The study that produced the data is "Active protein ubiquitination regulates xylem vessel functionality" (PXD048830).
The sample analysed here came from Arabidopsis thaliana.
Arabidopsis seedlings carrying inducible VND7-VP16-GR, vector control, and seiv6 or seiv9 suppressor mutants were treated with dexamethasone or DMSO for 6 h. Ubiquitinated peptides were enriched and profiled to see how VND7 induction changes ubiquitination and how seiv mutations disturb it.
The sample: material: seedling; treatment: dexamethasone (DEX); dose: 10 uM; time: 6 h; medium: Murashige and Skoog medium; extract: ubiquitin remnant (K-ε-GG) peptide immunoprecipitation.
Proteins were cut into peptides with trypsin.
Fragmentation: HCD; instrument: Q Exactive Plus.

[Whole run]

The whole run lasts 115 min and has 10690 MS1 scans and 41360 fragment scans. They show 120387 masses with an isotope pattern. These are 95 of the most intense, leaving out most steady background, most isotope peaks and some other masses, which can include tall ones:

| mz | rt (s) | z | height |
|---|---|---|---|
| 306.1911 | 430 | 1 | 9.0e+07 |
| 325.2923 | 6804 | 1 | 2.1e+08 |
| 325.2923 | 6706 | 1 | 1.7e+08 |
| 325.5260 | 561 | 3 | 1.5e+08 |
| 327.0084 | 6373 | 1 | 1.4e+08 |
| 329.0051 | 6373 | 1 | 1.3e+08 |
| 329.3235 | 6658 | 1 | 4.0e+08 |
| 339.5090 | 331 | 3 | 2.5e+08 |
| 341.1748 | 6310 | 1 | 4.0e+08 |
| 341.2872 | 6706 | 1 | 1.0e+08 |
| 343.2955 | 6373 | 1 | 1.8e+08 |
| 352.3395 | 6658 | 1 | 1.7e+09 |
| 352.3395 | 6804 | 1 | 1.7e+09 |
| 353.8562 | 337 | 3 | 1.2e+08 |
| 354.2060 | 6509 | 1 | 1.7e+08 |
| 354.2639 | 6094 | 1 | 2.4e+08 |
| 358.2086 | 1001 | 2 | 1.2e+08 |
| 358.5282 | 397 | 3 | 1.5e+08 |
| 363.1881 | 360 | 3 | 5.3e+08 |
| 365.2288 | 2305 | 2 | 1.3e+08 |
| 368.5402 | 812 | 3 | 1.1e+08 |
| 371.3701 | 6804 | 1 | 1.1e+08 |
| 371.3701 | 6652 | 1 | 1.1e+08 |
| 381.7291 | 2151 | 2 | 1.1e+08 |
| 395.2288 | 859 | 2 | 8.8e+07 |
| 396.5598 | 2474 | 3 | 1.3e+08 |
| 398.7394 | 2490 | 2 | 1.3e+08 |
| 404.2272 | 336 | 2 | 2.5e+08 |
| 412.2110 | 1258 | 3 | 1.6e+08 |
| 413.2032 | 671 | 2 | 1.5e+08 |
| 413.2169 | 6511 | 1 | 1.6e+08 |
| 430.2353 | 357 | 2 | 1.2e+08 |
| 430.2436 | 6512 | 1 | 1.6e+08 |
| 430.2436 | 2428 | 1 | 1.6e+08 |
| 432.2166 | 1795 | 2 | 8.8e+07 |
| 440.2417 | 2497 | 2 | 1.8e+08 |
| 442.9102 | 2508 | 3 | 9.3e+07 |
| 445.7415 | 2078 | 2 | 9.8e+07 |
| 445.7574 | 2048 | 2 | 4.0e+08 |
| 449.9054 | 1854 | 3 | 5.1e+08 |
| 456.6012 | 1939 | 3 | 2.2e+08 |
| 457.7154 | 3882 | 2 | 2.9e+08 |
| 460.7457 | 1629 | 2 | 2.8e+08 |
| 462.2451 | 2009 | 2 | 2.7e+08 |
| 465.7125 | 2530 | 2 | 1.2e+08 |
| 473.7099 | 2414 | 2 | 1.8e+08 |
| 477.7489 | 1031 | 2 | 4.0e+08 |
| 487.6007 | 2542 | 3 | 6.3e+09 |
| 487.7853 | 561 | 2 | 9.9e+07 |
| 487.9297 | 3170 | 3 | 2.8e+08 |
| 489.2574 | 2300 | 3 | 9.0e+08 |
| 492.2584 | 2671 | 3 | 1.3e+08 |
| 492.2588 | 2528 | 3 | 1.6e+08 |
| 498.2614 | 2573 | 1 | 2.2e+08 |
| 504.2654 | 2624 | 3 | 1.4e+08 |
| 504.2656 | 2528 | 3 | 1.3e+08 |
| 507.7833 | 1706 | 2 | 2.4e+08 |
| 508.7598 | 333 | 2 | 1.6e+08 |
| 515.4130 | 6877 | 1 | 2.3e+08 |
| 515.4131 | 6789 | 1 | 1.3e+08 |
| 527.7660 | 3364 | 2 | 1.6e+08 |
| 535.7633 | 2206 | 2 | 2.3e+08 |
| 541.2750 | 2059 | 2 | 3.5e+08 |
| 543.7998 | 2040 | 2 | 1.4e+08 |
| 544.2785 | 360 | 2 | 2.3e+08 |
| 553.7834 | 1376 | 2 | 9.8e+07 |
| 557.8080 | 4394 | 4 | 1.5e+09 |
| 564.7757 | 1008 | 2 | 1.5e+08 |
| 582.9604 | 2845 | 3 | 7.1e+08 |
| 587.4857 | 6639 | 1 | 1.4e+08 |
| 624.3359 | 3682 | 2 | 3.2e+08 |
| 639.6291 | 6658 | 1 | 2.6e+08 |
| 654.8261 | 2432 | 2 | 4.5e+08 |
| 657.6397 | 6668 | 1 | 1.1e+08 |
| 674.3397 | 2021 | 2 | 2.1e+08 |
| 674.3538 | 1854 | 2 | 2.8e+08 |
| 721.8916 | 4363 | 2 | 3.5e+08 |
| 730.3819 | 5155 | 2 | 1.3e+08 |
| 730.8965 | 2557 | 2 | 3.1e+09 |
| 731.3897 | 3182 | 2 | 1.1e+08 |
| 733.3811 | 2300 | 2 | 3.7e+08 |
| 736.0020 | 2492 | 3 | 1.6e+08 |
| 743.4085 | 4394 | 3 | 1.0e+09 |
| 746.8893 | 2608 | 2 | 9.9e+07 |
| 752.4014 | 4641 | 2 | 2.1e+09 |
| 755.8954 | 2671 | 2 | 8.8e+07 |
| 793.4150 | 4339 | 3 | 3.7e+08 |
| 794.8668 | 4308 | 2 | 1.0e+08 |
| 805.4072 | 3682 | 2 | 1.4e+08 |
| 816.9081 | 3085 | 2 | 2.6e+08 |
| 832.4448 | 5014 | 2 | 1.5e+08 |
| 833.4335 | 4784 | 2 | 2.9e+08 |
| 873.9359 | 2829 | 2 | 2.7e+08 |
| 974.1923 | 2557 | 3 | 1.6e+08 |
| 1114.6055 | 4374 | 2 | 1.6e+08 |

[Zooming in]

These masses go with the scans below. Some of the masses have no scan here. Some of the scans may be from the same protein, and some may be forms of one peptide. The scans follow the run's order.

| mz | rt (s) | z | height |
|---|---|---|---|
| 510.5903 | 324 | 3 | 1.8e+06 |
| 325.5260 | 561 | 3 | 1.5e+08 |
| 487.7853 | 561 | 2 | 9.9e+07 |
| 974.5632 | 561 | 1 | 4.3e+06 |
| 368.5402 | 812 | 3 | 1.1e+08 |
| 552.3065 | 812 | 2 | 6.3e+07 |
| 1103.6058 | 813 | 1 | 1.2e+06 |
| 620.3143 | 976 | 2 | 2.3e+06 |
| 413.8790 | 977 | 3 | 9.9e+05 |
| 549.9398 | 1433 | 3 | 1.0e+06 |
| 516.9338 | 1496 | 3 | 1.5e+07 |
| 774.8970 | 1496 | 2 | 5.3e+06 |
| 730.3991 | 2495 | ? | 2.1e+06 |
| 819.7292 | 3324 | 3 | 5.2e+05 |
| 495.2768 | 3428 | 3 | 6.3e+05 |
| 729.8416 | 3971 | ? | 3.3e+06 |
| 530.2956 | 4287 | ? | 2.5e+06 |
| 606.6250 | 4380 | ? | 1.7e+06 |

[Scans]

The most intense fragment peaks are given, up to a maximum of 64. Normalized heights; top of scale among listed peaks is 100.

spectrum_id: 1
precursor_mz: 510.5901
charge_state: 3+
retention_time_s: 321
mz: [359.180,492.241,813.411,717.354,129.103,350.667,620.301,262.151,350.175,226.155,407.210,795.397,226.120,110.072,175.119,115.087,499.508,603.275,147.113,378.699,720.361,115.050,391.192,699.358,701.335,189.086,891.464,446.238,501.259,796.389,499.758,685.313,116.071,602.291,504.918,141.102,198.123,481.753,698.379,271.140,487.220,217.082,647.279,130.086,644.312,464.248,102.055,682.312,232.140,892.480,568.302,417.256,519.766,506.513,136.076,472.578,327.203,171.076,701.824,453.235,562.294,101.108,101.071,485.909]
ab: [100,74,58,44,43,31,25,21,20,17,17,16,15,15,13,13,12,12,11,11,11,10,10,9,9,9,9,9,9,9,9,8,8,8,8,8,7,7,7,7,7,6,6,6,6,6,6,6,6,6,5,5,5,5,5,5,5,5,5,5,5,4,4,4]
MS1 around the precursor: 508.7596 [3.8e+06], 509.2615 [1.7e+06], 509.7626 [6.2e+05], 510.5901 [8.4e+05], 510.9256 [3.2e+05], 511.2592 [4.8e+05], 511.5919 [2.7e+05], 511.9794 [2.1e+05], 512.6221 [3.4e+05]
Assigned peaks: 359.180: y6 2+ | 492.241: y4 | 813.411: b6 | 717.354: y6 | 350.667: y6-NH3 2+ | 620.301: y5 | 262.151: y2 | 350.175: y6-H2O 2+ | 226.155: b2 | 407.210: b6 2+ | 795.397: b6-H2O | 226.120: internal-PQ | 175.119: y1 | 603.275: y5-NH3 | 391.192: y3 | 701.335: y11 2+ | 189.086: internal-ES-CO | 796.389: b6-NH3 | 685.313: internal-PTK[GG]ED | 504.918: p-NH3 3+ | 198.123: internal-PQ-CO | 698.379: b5 | 217.082: internal-ES | 102.055: imm E | 519.766: b8 2+ | 327.203: b3 | 101.108: a1 | 101.071: imm Q
Sequences that fit: {"KPTK[GG]EDPQTESR": "probable"}
Source protein: Linoleate 9S-lipoxygenase 1 (LOX1, Q06327)

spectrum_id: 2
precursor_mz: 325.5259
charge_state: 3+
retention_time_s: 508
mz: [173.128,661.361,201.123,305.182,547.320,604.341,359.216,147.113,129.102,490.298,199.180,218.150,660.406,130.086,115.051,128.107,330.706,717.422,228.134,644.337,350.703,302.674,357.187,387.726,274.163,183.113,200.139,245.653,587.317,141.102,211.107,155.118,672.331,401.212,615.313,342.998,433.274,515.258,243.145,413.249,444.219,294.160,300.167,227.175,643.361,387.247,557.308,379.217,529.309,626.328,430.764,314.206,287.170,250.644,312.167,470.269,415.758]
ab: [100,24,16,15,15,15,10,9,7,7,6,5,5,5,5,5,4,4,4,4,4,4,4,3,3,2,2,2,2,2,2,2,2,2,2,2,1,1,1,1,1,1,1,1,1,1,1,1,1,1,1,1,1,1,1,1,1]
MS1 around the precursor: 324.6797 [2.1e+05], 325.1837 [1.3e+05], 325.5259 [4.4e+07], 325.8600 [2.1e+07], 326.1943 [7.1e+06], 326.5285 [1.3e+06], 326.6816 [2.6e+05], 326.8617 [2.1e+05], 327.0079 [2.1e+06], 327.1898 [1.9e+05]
Assigned peaks: 173.128: a2 | 661.361: y5 | 201.123: b2 | 305.182: y3 | 547.320: y4 | 147.113: y1 | 129.102: y1-H2O | 199.180: internal-LI-CO | 218.150: y2 | 130.086: y1-NH3 | 228.134: internal-IN | 644.337: y5-NH3 | 357.187: internal-NK[GG] | 387.726: y6 2+ | 274.163: y4 2+ | 183.113: b2-H2O | 200.139: y2-H2O | 401.212: internal-K[GG]SA | 515.258: internal-NK[GG]SA | 444.219: internal-NK[GG]S | 227.175: internal-LI | 557.308: internal-INK[GG]S | 379.217: b6 2+ | 529.309: y4-H2O | 314.206: b3 | 287.170: y3-H2O | 470.269: internal-INK[GG]
Sequences that fit: {"SLINK[GG]SAK": "confident"}
Source protein: Probable histone H2A variant 3 (At1g52740, Q9C944)

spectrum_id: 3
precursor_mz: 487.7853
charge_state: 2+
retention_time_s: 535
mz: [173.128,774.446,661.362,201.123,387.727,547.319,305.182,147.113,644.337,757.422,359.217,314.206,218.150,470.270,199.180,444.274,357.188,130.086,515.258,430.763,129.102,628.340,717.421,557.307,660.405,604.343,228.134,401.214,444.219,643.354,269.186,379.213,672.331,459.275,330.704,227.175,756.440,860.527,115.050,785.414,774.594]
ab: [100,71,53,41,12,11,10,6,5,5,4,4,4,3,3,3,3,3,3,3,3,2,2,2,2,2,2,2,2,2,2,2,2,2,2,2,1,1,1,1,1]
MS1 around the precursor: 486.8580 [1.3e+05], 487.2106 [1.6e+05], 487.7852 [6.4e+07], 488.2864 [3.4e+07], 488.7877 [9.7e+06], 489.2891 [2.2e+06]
Same neutral mass as scan 2, at another charge and at about the same time. The peaks in common include that scan's b3, b6 2+, y1, y2, y3, y4, y5 and y6 2+.
Assigned peaks: 173.128: a2 | 774.446: y6 | 661.362: y5 | 201.123: b2 | 387.727: y6 2+ | 547.319: y4 | 305.182: y3 | 147.113: y1 | 644.337: y5-NH3 | 757.422: b6 | 314.206: b3 | 218.150: y2 | 470.270: internal-INK[GG] | 199.180: internal-LI-CO | 444.274: y7 2+ | 357.188: internal-NK[GG] | 130.086: y1-NH3 | 515.258: internal-NK[GG]SA | 129.102: y1-H2O | 557.307: internal-INK[GG]S | 228.134: internal-IN | 401.214: internal-K[GG]SA | 444.219: internal-NK[GG]S | 643.354: y5-H2O | 379.213: b6 2+ | 227.175: internal-LI | 756.440: y6-H2O
Sequences that fit: {"SLINK[GG]SAK": "confident"}
Source protein: Probable histone H2A variant 3 (At1g52740, Q9C944)

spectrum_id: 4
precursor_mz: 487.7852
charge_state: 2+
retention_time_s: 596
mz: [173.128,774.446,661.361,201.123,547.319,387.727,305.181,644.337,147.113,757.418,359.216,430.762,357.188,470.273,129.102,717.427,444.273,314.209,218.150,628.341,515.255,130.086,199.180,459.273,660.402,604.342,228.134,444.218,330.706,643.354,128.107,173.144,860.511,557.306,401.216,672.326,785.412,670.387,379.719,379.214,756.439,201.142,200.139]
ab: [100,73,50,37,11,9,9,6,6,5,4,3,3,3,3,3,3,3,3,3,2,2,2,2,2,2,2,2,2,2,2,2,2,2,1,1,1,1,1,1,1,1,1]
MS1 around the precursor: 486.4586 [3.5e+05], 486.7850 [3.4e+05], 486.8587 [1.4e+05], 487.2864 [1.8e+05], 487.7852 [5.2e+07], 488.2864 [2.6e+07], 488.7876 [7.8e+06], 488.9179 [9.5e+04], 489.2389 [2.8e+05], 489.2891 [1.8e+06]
Same neutral mass as scan 2, in a different charge state. Recurring here: scan 2's b3, b6 2+, y1, y2, y3, y4, y5 and y6 2+.
Assigned peaks: 173.128: a2 | 774.446: y6 | 661.361: y5 | 201.123: b2 | 547.319: y4 | 387.727: y6 2+ | 305.181: y3 | 644.337: y5-NH3 | 147.113: y1 | 757.418: b6 | 357.188: internal-NK[GG] | 470.273: internal-INK[GG] | 129.102: y1-H2O | 444.273: y7 2+ | 314.209: b3 | 218.150: y2 | 515.255: internal-NK[GG]SA | 130.086: y1-NH3 | 228.134: internal-IN | 444.218: internal-NK[GG]S | 643.354: y5-H2O | 557.306: internal-INK[GG]S | 401.216: internal-K[GG]SA | 670.387: b5 | 379.214: b6 2+ | 756.439: y6-H2O | 200.139: y2-H2O
Sequences that fit: {"SLINK[GG]SAK": "confident"}
Source protein: Probable histone H2A variant 3 (At1g52740, Q9C944)

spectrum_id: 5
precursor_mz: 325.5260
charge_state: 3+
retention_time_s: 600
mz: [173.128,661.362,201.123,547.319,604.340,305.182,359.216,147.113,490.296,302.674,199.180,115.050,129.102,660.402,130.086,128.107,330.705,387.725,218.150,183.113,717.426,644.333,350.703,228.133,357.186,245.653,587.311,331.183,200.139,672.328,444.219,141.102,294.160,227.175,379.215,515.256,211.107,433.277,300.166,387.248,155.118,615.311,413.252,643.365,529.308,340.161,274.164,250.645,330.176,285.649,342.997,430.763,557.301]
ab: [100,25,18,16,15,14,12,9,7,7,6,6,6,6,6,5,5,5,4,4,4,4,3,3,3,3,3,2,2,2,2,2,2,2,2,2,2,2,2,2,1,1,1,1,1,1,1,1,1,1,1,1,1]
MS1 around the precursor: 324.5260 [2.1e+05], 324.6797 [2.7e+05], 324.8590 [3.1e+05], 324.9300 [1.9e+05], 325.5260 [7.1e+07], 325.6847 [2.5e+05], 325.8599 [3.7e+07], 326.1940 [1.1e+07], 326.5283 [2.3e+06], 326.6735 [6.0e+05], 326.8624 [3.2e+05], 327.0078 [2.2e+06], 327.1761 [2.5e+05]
Same neutral mass as scan 3, at another charge. The peaks in common include that scan's b2, b6 2+, y1, y2, y3, y4, y5 and y6 2+.
Assigned peaks: 173.128: a2 | 661.362: y5 | 201.123: b2 | 547.319: y4 | 305.182: y3 | 147.113: y1 | 199.180: internal-LI-CO | 129.102: y1-H2O | 130.086: y1-NH3 | 387.725: y6 2+ | 218.150: y2 | 183.113: b2-H2O | 644.333: y5-NH3 | 228.133: internal-IN | 357.186: internal-NK[GG] | 331.183: y5 2+ | 200.139: y2-H2O | 444.219: internal-NK[GG]S | 227.175: internal-LI | 379.215: b6 2+ | 515.256: internal-NK[GG]SA | 529.308: y4-H2O | 274.164: y4 2+ | 330.176: internal-K[GG]S | 557.301: internal-INK[GG]S
Sequences that fit: {"SLINK[GG]SAK": "confident"}
Source protein: Probable histone H2A variant 3 (At1g52740, Q9C944)

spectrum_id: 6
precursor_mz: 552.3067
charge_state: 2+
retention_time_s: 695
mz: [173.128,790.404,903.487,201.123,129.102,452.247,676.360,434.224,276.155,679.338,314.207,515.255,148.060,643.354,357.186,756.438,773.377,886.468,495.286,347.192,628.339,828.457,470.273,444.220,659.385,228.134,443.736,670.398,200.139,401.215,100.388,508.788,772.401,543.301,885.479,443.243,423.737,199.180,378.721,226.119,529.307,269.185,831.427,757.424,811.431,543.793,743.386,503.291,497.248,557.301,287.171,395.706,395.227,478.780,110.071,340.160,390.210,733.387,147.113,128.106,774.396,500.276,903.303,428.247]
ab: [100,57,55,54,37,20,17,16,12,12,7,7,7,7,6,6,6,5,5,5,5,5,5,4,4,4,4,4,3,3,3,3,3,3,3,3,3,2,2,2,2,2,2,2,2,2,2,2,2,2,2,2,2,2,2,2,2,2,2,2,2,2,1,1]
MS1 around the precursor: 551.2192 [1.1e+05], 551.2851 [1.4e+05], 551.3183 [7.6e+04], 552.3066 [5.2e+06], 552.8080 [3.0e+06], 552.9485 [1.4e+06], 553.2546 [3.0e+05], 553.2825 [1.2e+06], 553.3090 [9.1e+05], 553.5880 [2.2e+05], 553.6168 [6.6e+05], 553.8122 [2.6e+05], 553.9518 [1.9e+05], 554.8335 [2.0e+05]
Compared with scan 5, the neutral mass is about 129.04 Da heavier. The peaks in common include that scan's b2. Shifted by that mass: scan 5's y1 to 276.155 (y2 here), y2 to 347.192 (y3 here), y3 to 434.224 (y4 here), y4 to 676.360 (y5 here), y5 to 790.404 (y6 here).
Assigned peaks: 173.128: a2 | 790.404: y6 | 903.487: y7 | 201.123: b2 | 452.247: y7 2+ | 676.360: y5 | 434.224: y4 | 276.155: y2 | 314.207: b3 | 515.255: internal-NK[GG]SA | 148.060: y1 | 357.186: internal-NK[GG] | 773.377: y6-NH3 | 886.468: y7-NH3 | 347.192: y3 | 828.457: b7 | 470.273: internal-INK[GG] | 444.220: internal-NK[GG]S | 228.134: internal-IN | 443.736: y7-NH3 2+ | 200.139: internal-AK | 401.215: internal-K[GG]SA | 508.788: y8 2+ | 772.401: y6-H2O | 543.301: p-H2O 2+ | 885.479: y7-H2O | 443.243: y7-H2O 2+ | 529.307: internal-K[GG]SAK | 757.424: b6 | 811.431: b7-NH3 | 543.793: p-NH3 2+ | 557.301: internal-INK[GG]S | 287.171: internal-SAK | 395.706: y6 2+ | 478.780: b8 2+ | 500.276: y8-NH3 2+ | 428.247: b4
Sequences that fit: {"SLINK[GG]SAKE": "confident"}
Source protein: Probable histone H2A variant 3 (At1g52740, Q9C944)

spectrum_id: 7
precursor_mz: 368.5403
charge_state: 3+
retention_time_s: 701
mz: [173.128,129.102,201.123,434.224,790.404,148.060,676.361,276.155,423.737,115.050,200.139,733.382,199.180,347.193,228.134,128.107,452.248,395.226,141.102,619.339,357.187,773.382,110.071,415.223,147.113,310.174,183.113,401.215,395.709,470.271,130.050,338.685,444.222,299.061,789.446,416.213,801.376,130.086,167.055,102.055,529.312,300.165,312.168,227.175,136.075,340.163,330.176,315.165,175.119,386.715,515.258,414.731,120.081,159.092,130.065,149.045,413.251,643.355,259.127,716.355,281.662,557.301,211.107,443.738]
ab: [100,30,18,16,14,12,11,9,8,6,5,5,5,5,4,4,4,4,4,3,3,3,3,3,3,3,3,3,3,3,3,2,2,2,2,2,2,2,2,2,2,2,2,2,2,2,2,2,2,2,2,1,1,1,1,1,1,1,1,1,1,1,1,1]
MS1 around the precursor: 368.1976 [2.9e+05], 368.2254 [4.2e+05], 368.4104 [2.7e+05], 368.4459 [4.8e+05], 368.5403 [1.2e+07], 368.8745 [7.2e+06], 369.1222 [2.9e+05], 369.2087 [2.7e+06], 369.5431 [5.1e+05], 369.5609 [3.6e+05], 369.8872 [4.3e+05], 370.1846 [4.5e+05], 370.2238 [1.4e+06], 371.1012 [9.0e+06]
Same neutral mass as scan 6, at another charge and at about the same time. Recurring here: scan 6's y1, y2, y3, y4, y5, y6, y6 2+ and y7 2+.
Assigned peaks: 173.128: a2 | 201.123: b2 | 434.224: y4 | 790.404: y6 | 148.060: y1 | 676.361: y5 | 276.155: y2 | 200.139: internal-AK | 199.180: internal-LI-CO | 347.193: y3 | 228.134: internal-IN | 452.248: y7 2+ | 357.187: internal-NK[GG] | 773.382: y6-NH3 | 183.113: b2-H2O | 401.215: internal-K[GG]SA | 395.709: y6 2+ | 470.271: b8-NH3 2+ | 130.050: y1-H2O | 338.685: y5 2+ | 444.222: internal-NK[GG]S | 416.213: y4-H2O | 102.055: imm E | 529.312: internal-K[GG]SAK | 312.168: internal-K[GG]S-H2O | 227.175: internal-LI | 330.176: internal-K[GG]S | 515.258: internal-NK[GG]SA | 414.731: b7 2+ | 259.127: y2-NH3 | 557.301: internal-INK[GG]S | 443.738: y7-NH3 2+
Sequences that fit: {"SLINK[GG]SAKE": "confident"}
Source protein: Probable histone H2A variant 3 (At1g52740, Q9C944)

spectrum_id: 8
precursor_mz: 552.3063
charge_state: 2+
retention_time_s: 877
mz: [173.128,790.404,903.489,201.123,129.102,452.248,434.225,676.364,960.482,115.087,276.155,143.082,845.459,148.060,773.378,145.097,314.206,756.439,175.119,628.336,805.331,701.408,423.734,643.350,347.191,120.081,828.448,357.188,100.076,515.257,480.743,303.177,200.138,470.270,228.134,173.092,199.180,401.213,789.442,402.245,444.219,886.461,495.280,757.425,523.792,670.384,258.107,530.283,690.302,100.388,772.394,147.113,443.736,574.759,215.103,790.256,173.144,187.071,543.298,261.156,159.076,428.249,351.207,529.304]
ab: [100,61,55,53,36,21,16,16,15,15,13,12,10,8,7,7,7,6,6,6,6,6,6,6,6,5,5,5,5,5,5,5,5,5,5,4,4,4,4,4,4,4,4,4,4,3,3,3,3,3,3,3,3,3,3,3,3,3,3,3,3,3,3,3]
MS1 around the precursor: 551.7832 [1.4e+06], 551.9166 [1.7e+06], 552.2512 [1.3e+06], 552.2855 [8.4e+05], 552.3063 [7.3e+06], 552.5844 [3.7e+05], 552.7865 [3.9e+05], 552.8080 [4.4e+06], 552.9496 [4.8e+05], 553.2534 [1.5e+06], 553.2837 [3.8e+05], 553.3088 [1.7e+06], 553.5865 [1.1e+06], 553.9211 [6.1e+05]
The same precursor as scan 6, but 3 min later. Shared peaks include scan 6's y1, y2, y3, y4, y5, y6, y7 and y7 2+.
Assigned peaks: 173.128: a2 | 790.404: y6 | 903.489: y7 | 201.123: b2 | 452.248: y7 2+ | 434.225: y4 | 676.364: y5 | 276.155: y2 | 148.060: y1 | 773.378: y6-NH3 | 314.206: b3 | 347.191: y3 | 828.448: b7 | 357.188: internal-NK[GG] | 515.257: internal-NK[GG]SA | 200.138: internal-AK | 470.270: b8-NH3 2+ | 228.134: internal-IN | 401.213: internal-K[GG]SA | 444.219: internal-NK[GG]S | 886.461: y7-NH3 | 757.425: b6 | 670.384: b5 | 772.394: y6-H2O | 443.736: y7-NH3 2+ | 543.298: p-H2O 2+ | 159.076: internal-SA | 428.249: b4
Sequences that fit: {"SLINK[GG]SAKE": "confident"}
Source protein: Probable histone H2A variant 3 (At1g52740, Q9C944)

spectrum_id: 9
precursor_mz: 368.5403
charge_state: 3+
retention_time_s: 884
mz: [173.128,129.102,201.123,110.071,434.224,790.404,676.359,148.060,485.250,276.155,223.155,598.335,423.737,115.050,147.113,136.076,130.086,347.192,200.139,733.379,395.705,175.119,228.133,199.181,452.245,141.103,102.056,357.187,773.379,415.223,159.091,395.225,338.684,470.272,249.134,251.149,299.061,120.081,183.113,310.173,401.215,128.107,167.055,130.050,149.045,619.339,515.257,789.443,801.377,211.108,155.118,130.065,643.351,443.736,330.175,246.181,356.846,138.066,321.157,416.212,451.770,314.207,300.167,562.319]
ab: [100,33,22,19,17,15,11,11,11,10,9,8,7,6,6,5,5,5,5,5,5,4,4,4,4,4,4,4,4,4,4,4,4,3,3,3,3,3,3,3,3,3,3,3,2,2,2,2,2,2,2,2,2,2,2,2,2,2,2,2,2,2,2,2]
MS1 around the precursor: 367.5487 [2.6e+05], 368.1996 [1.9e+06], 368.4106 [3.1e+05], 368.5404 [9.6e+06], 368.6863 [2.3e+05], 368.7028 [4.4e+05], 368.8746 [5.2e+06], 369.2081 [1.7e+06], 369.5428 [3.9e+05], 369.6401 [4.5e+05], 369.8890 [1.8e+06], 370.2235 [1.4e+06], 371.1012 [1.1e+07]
The same precursor as scan 7, but 3 min later. Shared peaks include that scan's y2, y3, y4, y5, y5 2+, y6, y6 2+ and y7 2+.
Assigned peaks: 173.128: a2 | 201.123: b2 | 434.224: y4 | 790.404: y6 | 676.359: y5 | 148.060: y1 | 276.155: y2 | 347.192: y3 | 200.139: internal-AK | 395.705: y6 2+ | 228.133: internal-IN | 452.245: y7 2+ | 102.056: imm E | 357.187: internal-NK[GG] | 773.379: y6-NH3 | 338.684: y5 2+ | 470.272: internal-INK[GG] | 183.113: b2-H2O | 401.215: internal-K[GG]SA | 130.050: y1-H2O | 515.257: internal-NK[GG]SA | 443.736: y7-NH3 2+ | 330.175: internal-K[GG]S | 416.212: y4-H2O | 314.207: b3
Sequences that fit: {"SLINK[GG]SAKE": "confident"}
Source protein: Probable histone H2A variant 3 (At1g52740, Q9C944)

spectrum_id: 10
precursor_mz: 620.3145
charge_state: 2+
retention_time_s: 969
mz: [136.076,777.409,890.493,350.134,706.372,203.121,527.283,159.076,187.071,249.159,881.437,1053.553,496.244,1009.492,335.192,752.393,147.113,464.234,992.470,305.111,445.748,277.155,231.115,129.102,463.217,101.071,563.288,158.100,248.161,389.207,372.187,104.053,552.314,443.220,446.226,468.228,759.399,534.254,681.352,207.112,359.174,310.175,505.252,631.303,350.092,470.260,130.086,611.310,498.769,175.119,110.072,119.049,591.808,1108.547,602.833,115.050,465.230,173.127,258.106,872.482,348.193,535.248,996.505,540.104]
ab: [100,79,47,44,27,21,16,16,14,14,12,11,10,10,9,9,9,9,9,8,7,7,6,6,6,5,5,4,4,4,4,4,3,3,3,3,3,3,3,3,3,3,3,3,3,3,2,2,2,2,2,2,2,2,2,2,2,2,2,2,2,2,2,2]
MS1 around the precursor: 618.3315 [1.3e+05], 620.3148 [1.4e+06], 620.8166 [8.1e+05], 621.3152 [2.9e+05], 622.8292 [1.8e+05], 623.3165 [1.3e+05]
Assigned peaks: 136.076: imm Y | 777.409: y6 | 890.493: y7 | 350.134: b3 | 706.372: y5 | 527.283: y8 2+ | 159.076: a2 | 187.071: b2 | 249.159: internal-YL-CO | 1053.553: y8 | 335.192: y3 | 147.113: y1 | 464.234: y4 | 992.470: b8 | 445.748: y7 2+ | 277.155: internal-YL | 129.102: y1-H2O | 463.217: b4 | 248.161: y2 | 389.207: y6 2+ | 372.187: internal-K[GG]E | 446.226: y4-H2O | 759.399: y6-H2O | 534.254: b5 | 130.086: y1-NH3 | 611.310: p-H2O 2+ | 872.482: y7-H2O | 348.193: internal-AYL
Sequences that fit: {"DAYLAK[GG]ESTK": "confident"}
Source protein: Annexin D2 (ANN2, Q9XEE2) (or a close relative)

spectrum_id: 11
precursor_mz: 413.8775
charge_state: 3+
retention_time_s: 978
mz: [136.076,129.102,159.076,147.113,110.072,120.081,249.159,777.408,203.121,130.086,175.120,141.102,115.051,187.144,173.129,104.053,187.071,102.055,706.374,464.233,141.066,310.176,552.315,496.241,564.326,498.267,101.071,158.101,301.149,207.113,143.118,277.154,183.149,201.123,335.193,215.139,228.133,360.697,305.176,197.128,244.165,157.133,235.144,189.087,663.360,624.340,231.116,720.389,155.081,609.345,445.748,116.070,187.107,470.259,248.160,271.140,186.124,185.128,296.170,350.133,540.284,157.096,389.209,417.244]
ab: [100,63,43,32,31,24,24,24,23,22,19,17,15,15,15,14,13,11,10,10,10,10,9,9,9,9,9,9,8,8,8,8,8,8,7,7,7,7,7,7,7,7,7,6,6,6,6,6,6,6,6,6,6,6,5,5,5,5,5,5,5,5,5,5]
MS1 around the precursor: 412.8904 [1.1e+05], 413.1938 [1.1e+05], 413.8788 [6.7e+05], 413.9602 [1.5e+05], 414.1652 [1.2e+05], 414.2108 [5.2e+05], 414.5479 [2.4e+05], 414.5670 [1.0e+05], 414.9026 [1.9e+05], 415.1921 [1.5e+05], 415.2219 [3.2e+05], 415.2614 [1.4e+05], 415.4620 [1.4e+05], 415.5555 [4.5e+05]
Same neutral mass as scan 10, in a different charge state and at about the same time. The peaks in common include that scan's y1, y2, y3, y4, y5, y6, y6 2+ and y7 2+.
Assigned peaks: 136.076: imm Y | 129.102: y1-H2O | 159.076: a2 | 147.113: y1 | 777.408: y6 | 130.086: y1-NH3 | 187.071: b2 | 102.055: imm E | 706.374: y5 | 464.233: y4 | 335.193: y3 | 445.748: y7 2+ | 116.070: y2-NH3 2+ | 248.160: y2 | 350.133: b3 | 389.209: y6 2+
Sequences that fit: {"DAYLAK[GG]ESTK": "confident"}
Source protein: Annexin D2 (ANN2, Q9XEE2) (or a close relative)

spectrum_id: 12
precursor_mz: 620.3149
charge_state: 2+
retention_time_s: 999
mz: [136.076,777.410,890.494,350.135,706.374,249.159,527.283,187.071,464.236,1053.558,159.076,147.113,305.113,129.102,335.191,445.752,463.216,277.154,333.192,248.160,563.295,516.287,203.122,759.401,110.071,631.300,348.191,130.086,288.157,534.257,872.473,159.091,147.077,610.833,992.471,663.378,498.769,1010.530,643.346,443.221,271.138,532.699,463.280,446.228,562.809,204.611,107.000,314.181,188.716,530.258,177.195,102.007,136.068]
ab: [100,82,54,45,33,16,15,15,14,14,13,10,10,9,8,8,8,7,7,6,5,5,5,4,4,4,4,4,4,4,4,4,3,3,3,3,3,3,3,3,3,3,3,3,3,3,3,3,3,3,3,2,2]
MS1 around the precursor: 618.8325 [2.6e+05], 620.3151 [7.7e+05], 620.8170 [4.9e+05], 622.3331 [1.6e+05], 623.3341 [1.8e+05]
The same precursor as scan 10. Recurring here: that scan's y3, y4, y5, y6, y7, y7 2+, y8 and y8 2+.
Assigned peaks: 136.076: imm Y | 777.410: y6 | 890.494: y7 | 350.135: b3 | 706.374: y5 | 249.159: internal-YL-CO | 527.283: y8 2+ | 187.071: b2 | 464.236: y4 | 1053.558: y8 | 159.076: a2 | 147.113: y1 | 129.102: y1-H2O | 335.191: y3 | 445.752: y7 2+ | 463.216: b4 | 277.154: internal-YL | 248.160: y2 | 759.401: y6-H2O | 348.191: internal-AYL | 130.086: y1-NH3 | 534.257: b5 | 992.471: b8 | 446.228: y4-H2O | 314.181: internal-AK[GG] | 530.258: internal-AK[GG]ES
Sequences that fit: {"DAYLAK[GG]ESTK": "confident"}
Source protein: Annexin D2 (ANN2, Q9XEE2) (or a close relative)

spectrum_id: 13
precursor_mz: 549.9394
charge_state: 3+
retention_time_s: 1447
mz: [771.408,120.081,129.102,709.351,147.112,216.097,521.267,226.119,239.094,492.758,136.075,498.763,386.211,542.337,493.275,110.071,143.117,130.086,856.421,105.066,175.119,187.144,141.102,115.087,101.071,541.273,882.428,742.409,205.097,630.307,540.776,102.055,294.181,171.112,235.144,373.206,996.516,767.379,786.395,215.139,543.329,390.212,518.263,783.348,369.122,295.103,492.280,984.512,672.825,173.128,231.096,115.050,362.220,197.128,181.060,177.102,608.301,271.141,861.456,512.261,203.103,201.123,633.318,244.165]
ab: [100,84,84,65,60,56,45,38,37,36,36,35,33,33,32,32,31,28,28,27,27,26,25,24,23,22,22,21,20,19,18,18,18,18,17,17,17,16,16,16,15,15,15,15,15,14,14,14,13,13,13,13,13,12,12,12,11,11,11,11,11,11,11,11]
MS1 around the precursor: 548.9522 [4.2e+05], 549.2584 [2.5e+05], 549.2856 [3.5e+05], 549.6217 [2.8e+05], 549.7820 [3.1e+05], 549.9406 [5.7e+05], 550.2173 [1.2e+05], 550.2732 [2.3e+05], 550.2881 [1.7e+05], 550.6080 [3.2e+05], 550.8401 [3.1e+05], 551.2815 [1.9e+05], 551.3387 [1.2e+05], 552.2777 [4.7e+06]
Assigned peaks: 771.408: y5 | 120.081: imm F | 498.763: y7 2+ | 386.211: y5 2+ | 175.119: y1 | 101.071: imm Q | 205.097: b2 | 102.055: imm E | 996.516: y7 | 672.825: b12 2+ | 177.102: a2
Sequences that fit: {"FGVSSSSPQPQK[GG]ER": "probable"}
Source protein: hypothetical protein (AT9943_LOCUS19267, A0A7G2FEX7)

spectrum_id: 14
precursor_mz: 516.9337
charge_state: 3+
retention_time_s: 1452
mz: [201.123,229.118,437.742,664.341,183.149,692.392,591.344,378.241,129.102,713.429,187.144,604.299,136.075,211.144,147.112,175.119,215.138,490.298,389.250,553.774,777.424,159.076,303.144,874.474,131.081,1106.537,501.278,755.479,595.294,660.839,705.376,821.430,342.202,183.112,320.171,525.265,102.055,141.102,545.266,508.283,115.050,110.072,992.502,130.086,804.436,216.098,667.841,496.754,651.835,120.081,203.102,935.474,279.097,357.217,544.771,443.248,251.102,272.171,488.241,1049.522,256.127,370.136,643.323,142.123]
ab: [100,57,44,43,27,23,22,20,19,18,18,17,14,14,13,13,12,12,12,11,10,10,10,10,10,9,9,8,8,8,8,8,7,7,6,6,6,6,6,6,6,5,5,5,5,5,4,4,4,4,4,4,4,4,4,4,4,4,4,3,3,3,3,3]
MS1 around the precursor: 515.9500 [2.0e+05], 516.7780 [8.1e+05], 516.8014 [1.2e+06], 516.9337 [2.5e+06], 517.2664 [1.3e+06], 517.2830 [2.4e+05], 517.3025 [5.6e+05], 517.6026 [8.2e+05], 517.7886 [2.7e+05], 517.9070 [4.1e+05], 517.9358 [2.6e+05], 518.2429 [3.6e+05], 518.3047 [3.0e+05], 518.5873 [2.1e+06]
Assigned peaks: 201.123: a2 | 229.118: b2 | 692.392: y5 | 591.344: y4 | 129.102: y1-H2O | 187.144: internal-LT-CO | 604.299: y11 2+ | 147.112: y1 | 215.138: internal-LT | 490.298: y3 | 389.250: y2 | 553.774: y10 2+ | 159.076: internal-TG | 131.081: internal-TG-CO | 1106.537: y10 | 595.294: y11-H2O 2+ | 660.839: y12 2+ | 821.430: y6 | 342.202: b3 | 525.265: y9 2+ | 102.055: imm E | 545.266: y10-NH3 2+ | 115.050: internal-GG | 992.502: y8 | 130.086: y1-NH3 | 216.098: internal-TGG | 496.754: y8 2+ | 651.835: y12-H2O 2+ | 203.102: internal-TT | 935.474: y7 | 544.771: y10-H2O 2+ | 443.248: b4 | 488.241: y8-NH3 2+ | 1049.522: y9
Sequences that fit: {"DLLTGGGNETTTK[GG]K": "confident"}
Source protein: Linoleate 9S-lipoxygenase 1 (LOX1, Q06327)

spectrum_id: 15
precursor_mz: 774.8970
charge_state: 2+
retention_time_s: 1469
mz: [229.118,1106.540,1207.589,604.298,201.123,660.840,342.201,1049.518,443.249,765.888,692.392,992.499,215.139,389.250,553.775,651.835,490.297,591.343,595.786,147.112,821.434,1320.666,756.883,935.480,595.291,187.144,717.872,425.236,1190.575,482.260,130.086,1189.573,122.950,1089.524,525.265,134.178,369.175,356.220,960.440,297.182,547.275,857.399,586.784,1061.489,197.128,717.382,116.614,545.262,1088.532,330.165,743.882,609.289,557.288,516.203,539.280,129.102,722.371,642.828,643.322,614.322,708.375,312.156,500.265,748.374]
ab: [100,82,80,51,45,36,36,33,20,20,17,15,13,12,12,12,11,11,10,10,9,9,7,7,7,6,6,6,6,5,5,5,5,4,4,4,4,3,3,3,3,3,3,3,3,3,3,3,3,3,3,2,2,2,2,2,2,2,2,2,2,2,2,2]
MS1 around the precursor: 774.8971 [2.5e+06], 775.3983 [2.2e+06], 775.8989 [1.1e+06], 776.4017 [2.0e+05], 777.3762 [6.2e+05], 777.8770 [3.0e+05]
Same neutral mass as scan 14, at another charge and at about the same time. Recurring here: that scan's y7, y8, y9, y9 2+, y10, y10 2+, y11 2+ and y12 2+.
Assigned peaks: 229.118: b2 | 1106.540: y10 | 1207.589: y11 | 604.298: y11 2+ | 201.123: a2 | 660.840: y12 2+ | 342.201: b3 | 1049.518: y9 | 443.249: b4 | 765.888: p-H2O 2+ | 692.392: y5 | 992.499: y8 | 215.139: internal-LT | 389.250: y2 | 553.775: y10 2+ | 651.835: y12-H2O 2+ | 490.297: y3 | 591.343: y4 | 595.786: y11-NH3 2+ | 147.112: y1 | 821.434: y6 | 1320.666: y12 | 935.480: y7 | 595.291: y11-H2O 2+ | 187.144: internal-LT-CO | 425.236: b4-H2O | 1190.575: y11-H2O 13C | 482.260: b5-H2O | 130.086: y1-NH3 | 1189.573: y11-H2O | 1089.524: y10-NH3 | 525.265: y9 2+ | 857.399: b9 | 197.128: internal-LT-H2O | 717.382: y13 2+ | 545.262: y10-NH3 2+ | 1088.532: y10-H2O | 557.288: b6 | 539.280: b6-H2O | 129.102: y1-H2O | 708.375: y13-H2O 2+ | 500.265: b5
Sequences that fit: {"DLLTGGGNETTTK[GG]K": "confident"}
Source protein: Linoleate 9S-lipoxygenase 1 (LOX1, Q06327)

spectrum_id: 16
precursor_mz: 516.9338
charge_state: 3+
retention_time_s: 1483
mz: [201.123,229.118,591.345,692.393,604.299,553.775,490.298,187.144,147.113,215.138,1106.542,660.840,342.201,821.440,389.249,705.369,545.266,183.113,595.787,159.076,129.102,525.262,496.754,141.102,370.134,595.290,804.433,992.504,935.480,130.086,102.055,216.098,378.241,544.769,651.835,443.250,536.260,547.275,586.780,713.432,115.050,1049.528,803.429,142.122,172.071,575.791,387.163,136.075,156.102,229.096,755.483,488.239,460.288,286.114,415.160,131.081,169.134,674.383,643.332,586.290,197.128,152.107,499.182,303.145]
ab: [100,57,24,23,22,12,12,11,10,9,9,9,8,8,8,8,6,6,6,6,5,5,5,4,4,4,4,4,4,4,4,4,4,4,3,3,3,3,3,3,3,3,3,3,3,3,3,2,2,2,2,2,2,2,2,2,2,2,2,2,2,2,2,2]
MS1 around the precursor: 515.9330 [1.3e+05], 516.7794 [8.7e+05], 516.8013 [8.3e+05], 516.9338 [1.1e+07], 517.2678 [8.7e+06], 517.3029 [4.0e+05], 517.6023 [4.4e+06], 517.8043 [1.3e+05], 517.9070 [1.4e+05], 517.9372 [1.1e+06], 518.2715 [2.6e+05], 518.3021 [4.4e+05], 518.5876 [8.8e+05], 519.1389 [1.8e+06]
The same neutral mass as scan 15, in a different charge state and at about the same time. Shared peaks include that scan's y7, y8, y9, y9 2+, y10, y10 2+, y11 2+ and y12 2+.
Assigned peaks: 201.123: a2 | 229.118: b2 | 591.345: y4 | 692.393: y5 | 604.299: y11 2+ | 553.775: y10 2+ | 490.298: y3 | 187.144: internal-LT-CO | 147.113: y1 | 215.138: internal-LT | 1106.542: y10 | 660.840: y12 2+ | 342.201: b3 | 821.440: y6 | 389.249: y2 | 545.266: y10-NH3 2+ | 595.787: y11-NH3 2+ | 159.076: internal-TG | 129.102: y1-H2O | 525.262: y9 2+ | 496.754: y8 2+ | 595.290: y11-H2O 2+ | 992.504: y8 | 935.480: y7 | 130.086: y1-NH3 | 102.055: imm E | 216.098: internal-TGG | 544.769: y10-H2O 2+ | 651.835: y12-H2O 2+ | 443.250: b4 | 115.050: internal-GG | 1049.528: y9 | 803.429: y6-H2O | 172.071: internal-GN | 488.239: y8-NH3 2+ | 286.114: internal-GGGN | 131.081: internal-TG-CO | 674.383: y5-H2O | 197.128: internal-LT-H2O
Sequences that fit: {"DLLTGGGNETTTK[GG]K": "confident"}
Source protein: Linoleate 9S-lipoxygenase 1 (LOX1, Q06327)

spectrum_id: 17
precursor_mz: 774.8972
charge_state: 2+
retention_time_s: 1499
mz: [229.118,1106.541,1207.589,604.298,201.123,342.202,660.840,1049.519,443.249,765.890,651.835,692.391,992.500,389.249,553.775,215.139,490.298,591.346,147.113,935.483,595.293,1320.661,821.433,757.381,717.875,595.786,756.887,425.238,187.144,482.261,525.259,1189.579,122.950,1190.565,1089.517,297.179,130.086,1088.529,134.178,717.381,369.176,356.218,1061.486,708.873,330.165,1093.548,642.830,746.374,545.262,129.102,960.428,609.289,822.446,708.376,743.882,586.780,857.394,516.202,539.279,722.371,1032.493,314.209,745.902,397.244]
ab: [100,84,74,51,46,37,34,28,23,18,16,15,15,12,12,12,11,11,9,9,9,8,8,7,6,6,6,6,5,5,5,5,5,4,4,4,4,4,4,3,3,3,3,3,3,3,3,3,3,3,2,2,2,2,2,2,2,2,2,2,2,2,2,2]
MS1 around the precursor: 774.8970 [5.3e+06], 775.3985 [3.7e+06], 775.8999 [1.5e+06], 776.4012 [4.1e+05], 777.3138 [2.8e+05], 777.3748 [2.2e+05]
The same neutral mass as scan 16, in a different charge state and at about the same time. Recurring here: scan 16's y7, y8, y9, y9 2+, y10, y10 2+, y11 2+ and y12 2+.
Assigned peaks: 229.118: b2 | 1106.541: y10 | 1207.589: y11 | 604.298: y11 2+ | 201.123: a2 | 342.202: b3 | 660.840: y12 2+ | 1049.519: y9 | 443.249: b4 | 765.890: p-H2O 2+ | 651.835: y12-H2O 2+ | 692.391: y5 | 992.500: y8 | 389.249: y2 | 553.775: y10 2+ | 215.139: internal-LT | 490.298: y3 | 591.346: y4 | 147.113: y1 | 935.483: y7 | 595.293: y11-H2O 2+ | 1320.661: y12 | 821.433: y6 | 595.786: y11-NH3 2+ | 425.238: b4-H2O | 187.144: internal-LT-CO | 482.261: b5-H2O | 525.259: y9 2+ | 1189.579: y11-H2O | 1190.565: y11-NH3 | 1089.517: y10-NH3 | 130.086: y1-NH3 | 1088.529: y10-H2O | 717.381: y13 2+ | 708.873: y13-NH3 2+ | 545.262: y10-NH3 2+ | 129.102: y1-H2O | 708.376: y13-H2O 2+ | 857.394: b9 | 539.279: b6-H2O | 1032.493: y9-NH3 | 314.209: a3
Sequences that fit: {"DLLTGGGNETTTK[GG]K": "confident"}
Source protein: Linoleate 9S-lipoxygenase 1 (LOX1, Q06327)

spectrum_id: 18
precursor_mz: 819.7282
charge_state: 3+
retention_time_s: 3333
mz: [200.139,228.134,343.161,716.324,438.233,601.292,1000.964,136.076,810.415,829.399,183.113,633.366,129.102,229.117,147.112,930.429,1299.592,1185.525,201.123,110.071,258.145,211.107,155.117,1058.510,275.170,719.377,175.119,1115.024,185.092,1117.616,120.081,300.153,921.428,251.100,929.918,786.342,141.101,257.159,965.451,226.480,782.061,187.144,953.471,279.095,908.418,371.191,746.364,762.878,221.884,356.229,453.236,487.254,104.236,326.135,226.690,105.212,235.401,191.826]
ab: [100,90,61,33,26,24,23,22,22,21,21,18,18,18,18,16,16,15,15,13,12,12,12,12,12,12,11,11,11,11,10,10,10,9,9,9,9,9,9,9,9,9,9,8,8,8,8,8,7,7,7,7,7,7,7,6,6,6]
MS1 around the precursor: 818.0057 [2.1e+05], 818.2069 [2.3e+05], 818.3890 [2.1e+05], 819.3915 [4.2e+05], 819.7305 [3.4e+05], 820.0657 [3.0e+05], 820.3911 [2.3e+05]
Assigned peaks: 200.139: a2 | 228.134: b2 | 343.161: b3 | 716.324: y5 | 438.233: y3 | 601.292: y4 | 1000.964: y16 2+ | 136.076: imm Y | 829.399: y6 | 129.102: y1-H2O | 229.117: internal-LD | 147.112: y1 | 1299.592: y10 | 201.123: internal-LD-CO | 258.145: y2-NH3 | 211.107: b2-NH3 | 275.170: y2 | 1115.024: y18 2+ | 300.153: internal-DIA | 921.428: y14-NH3 2+ | 251.100: internal-DY-CO | 929.918: y14 2+ | 257.159: y2-H2O | 965.451: y15 2+ | 279.095: internal-DY | 371.191: internal-DIAA | 326.135: b3-NH3
Sequences that fit: {"NLDIAATTDK[GG]NNNQIDYYQK with an M+1 precursor": "confident"}
Source protein: DCD domain-containing protein NRP (NRP, Q8RXN8)

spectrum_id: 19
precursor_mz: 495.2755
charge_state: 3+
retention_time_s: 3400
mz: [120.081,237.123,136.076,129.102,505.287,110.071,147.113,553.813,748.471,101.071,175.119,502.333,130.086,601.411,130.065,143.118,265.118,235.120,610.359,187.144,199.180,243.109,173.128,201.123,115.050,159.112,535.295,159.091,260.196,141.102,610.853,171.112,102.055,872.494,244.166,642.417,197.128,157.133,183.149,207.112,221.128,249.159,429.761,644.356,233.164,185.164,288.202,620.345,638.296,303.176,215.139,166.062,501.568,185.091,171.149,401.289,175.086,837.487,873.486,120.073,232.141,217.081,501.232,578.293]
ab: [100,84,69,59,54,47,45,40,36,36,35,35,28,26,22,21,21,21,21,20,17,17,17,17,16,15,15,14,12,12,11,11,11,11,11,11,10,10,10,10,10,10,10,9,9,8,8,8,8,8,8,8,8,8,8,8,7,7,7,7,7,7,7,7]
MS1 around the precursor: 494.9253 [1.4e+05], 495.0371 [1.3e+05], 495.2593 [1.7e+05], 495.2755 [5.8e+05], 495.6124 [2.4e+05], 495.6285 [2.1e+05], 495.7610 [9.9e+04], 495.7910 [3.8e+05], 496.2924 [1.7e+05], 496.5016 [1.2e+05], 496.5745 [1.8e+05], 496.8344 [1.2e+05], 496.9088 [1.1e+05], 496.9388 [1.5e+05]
Assigned peaks: 237.123: a2 | 136.076: imm Y | 129.102: y1-H2O | 505.287: y9 2+ | 110.071: imm H | 147.113: y1 | 553.813: y10 2+ | 130.086: y1-NH3 | 265.118: b2 | 610.359: y11 2+ | 187.144: y3 2+ | 260.196: y2 | 102.055: imm E | 642.417: y6
Sequences that fit: {"TYLPHETPATLLK": "confident"}
Source protein: Linoleate 9S-lipoxygenase 1 (LOX1, Q06327)

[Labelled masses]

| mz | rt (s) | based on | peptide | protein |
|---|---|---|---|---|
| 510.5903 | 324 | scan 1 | KPTK[GG]EDPQTESR | LOX1 |
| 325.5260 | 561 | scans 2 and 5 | SLINK[GG]SAK | At1g52740 |
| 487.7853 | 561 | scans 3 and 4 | SLINK[GG]SAK | At1g52740 |
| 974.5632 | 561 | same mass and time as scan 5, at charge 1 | SLINK[GG]SAK | At1g52740 |
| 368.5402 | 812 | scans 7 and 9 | SLINK[GG]SAKE | At1g52740 |
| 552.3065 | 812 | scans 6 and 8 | SLINK[GG]SAKE | At1g52740 |
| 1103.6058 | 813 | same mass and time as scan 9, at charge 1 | SLINK[GG]SAKE | At1g52740 |
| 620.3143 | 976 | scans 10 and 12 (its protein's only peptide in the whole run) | DAYLAK[GG]ESTK | ANN2 (or a close relative) (rests on one peptide) |
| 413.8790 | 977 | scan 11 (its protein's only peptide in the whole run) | DAYLAK[GG]ESTK | ANN2 (or a close relative) (rests on one peptide) |
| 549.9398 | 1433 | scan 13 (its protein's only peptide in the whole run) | FGVSSSSPQPQK[GG]ER | hypothetical protein (A0A7G2FEX7) (rests on one peptide) |
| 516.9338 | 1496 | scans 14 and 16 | DLLTGGGNETTTK[GG]K | LOX1 |
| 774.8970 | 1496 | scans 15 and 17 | DLLTGGGNETTTK[GG]K | LOX1 |
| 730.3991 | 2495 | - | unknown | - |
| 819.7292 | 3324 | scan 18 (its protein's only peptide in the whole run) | NLDIAATTDK[GG]NNNQIDYYQK with an M+1 precursor | NRP (rests on one peptide) |
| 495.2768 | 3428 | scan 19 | TYLPHETPATLLK | LOX1 |
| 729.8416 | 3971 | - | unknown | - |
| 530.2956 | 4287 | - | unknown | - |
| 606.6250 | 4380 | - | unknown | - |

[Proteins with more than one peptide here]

- Scans 1, 14, 15, 16, 17 and 19: 3 peptides of Linoleate 9S-lipoxygenase 1 (LOX1, Q06327). These scans cover residues 7-20, 164-176 and 236-247 of its 859 residues.
- Scans 2, 3, 4, 5, 6, 7, 8 and 9: 2 peptides of Probable histone H2A variant 3 (At1g52740, Q9C944). These scans cover residues 126-134 of its 134 residues.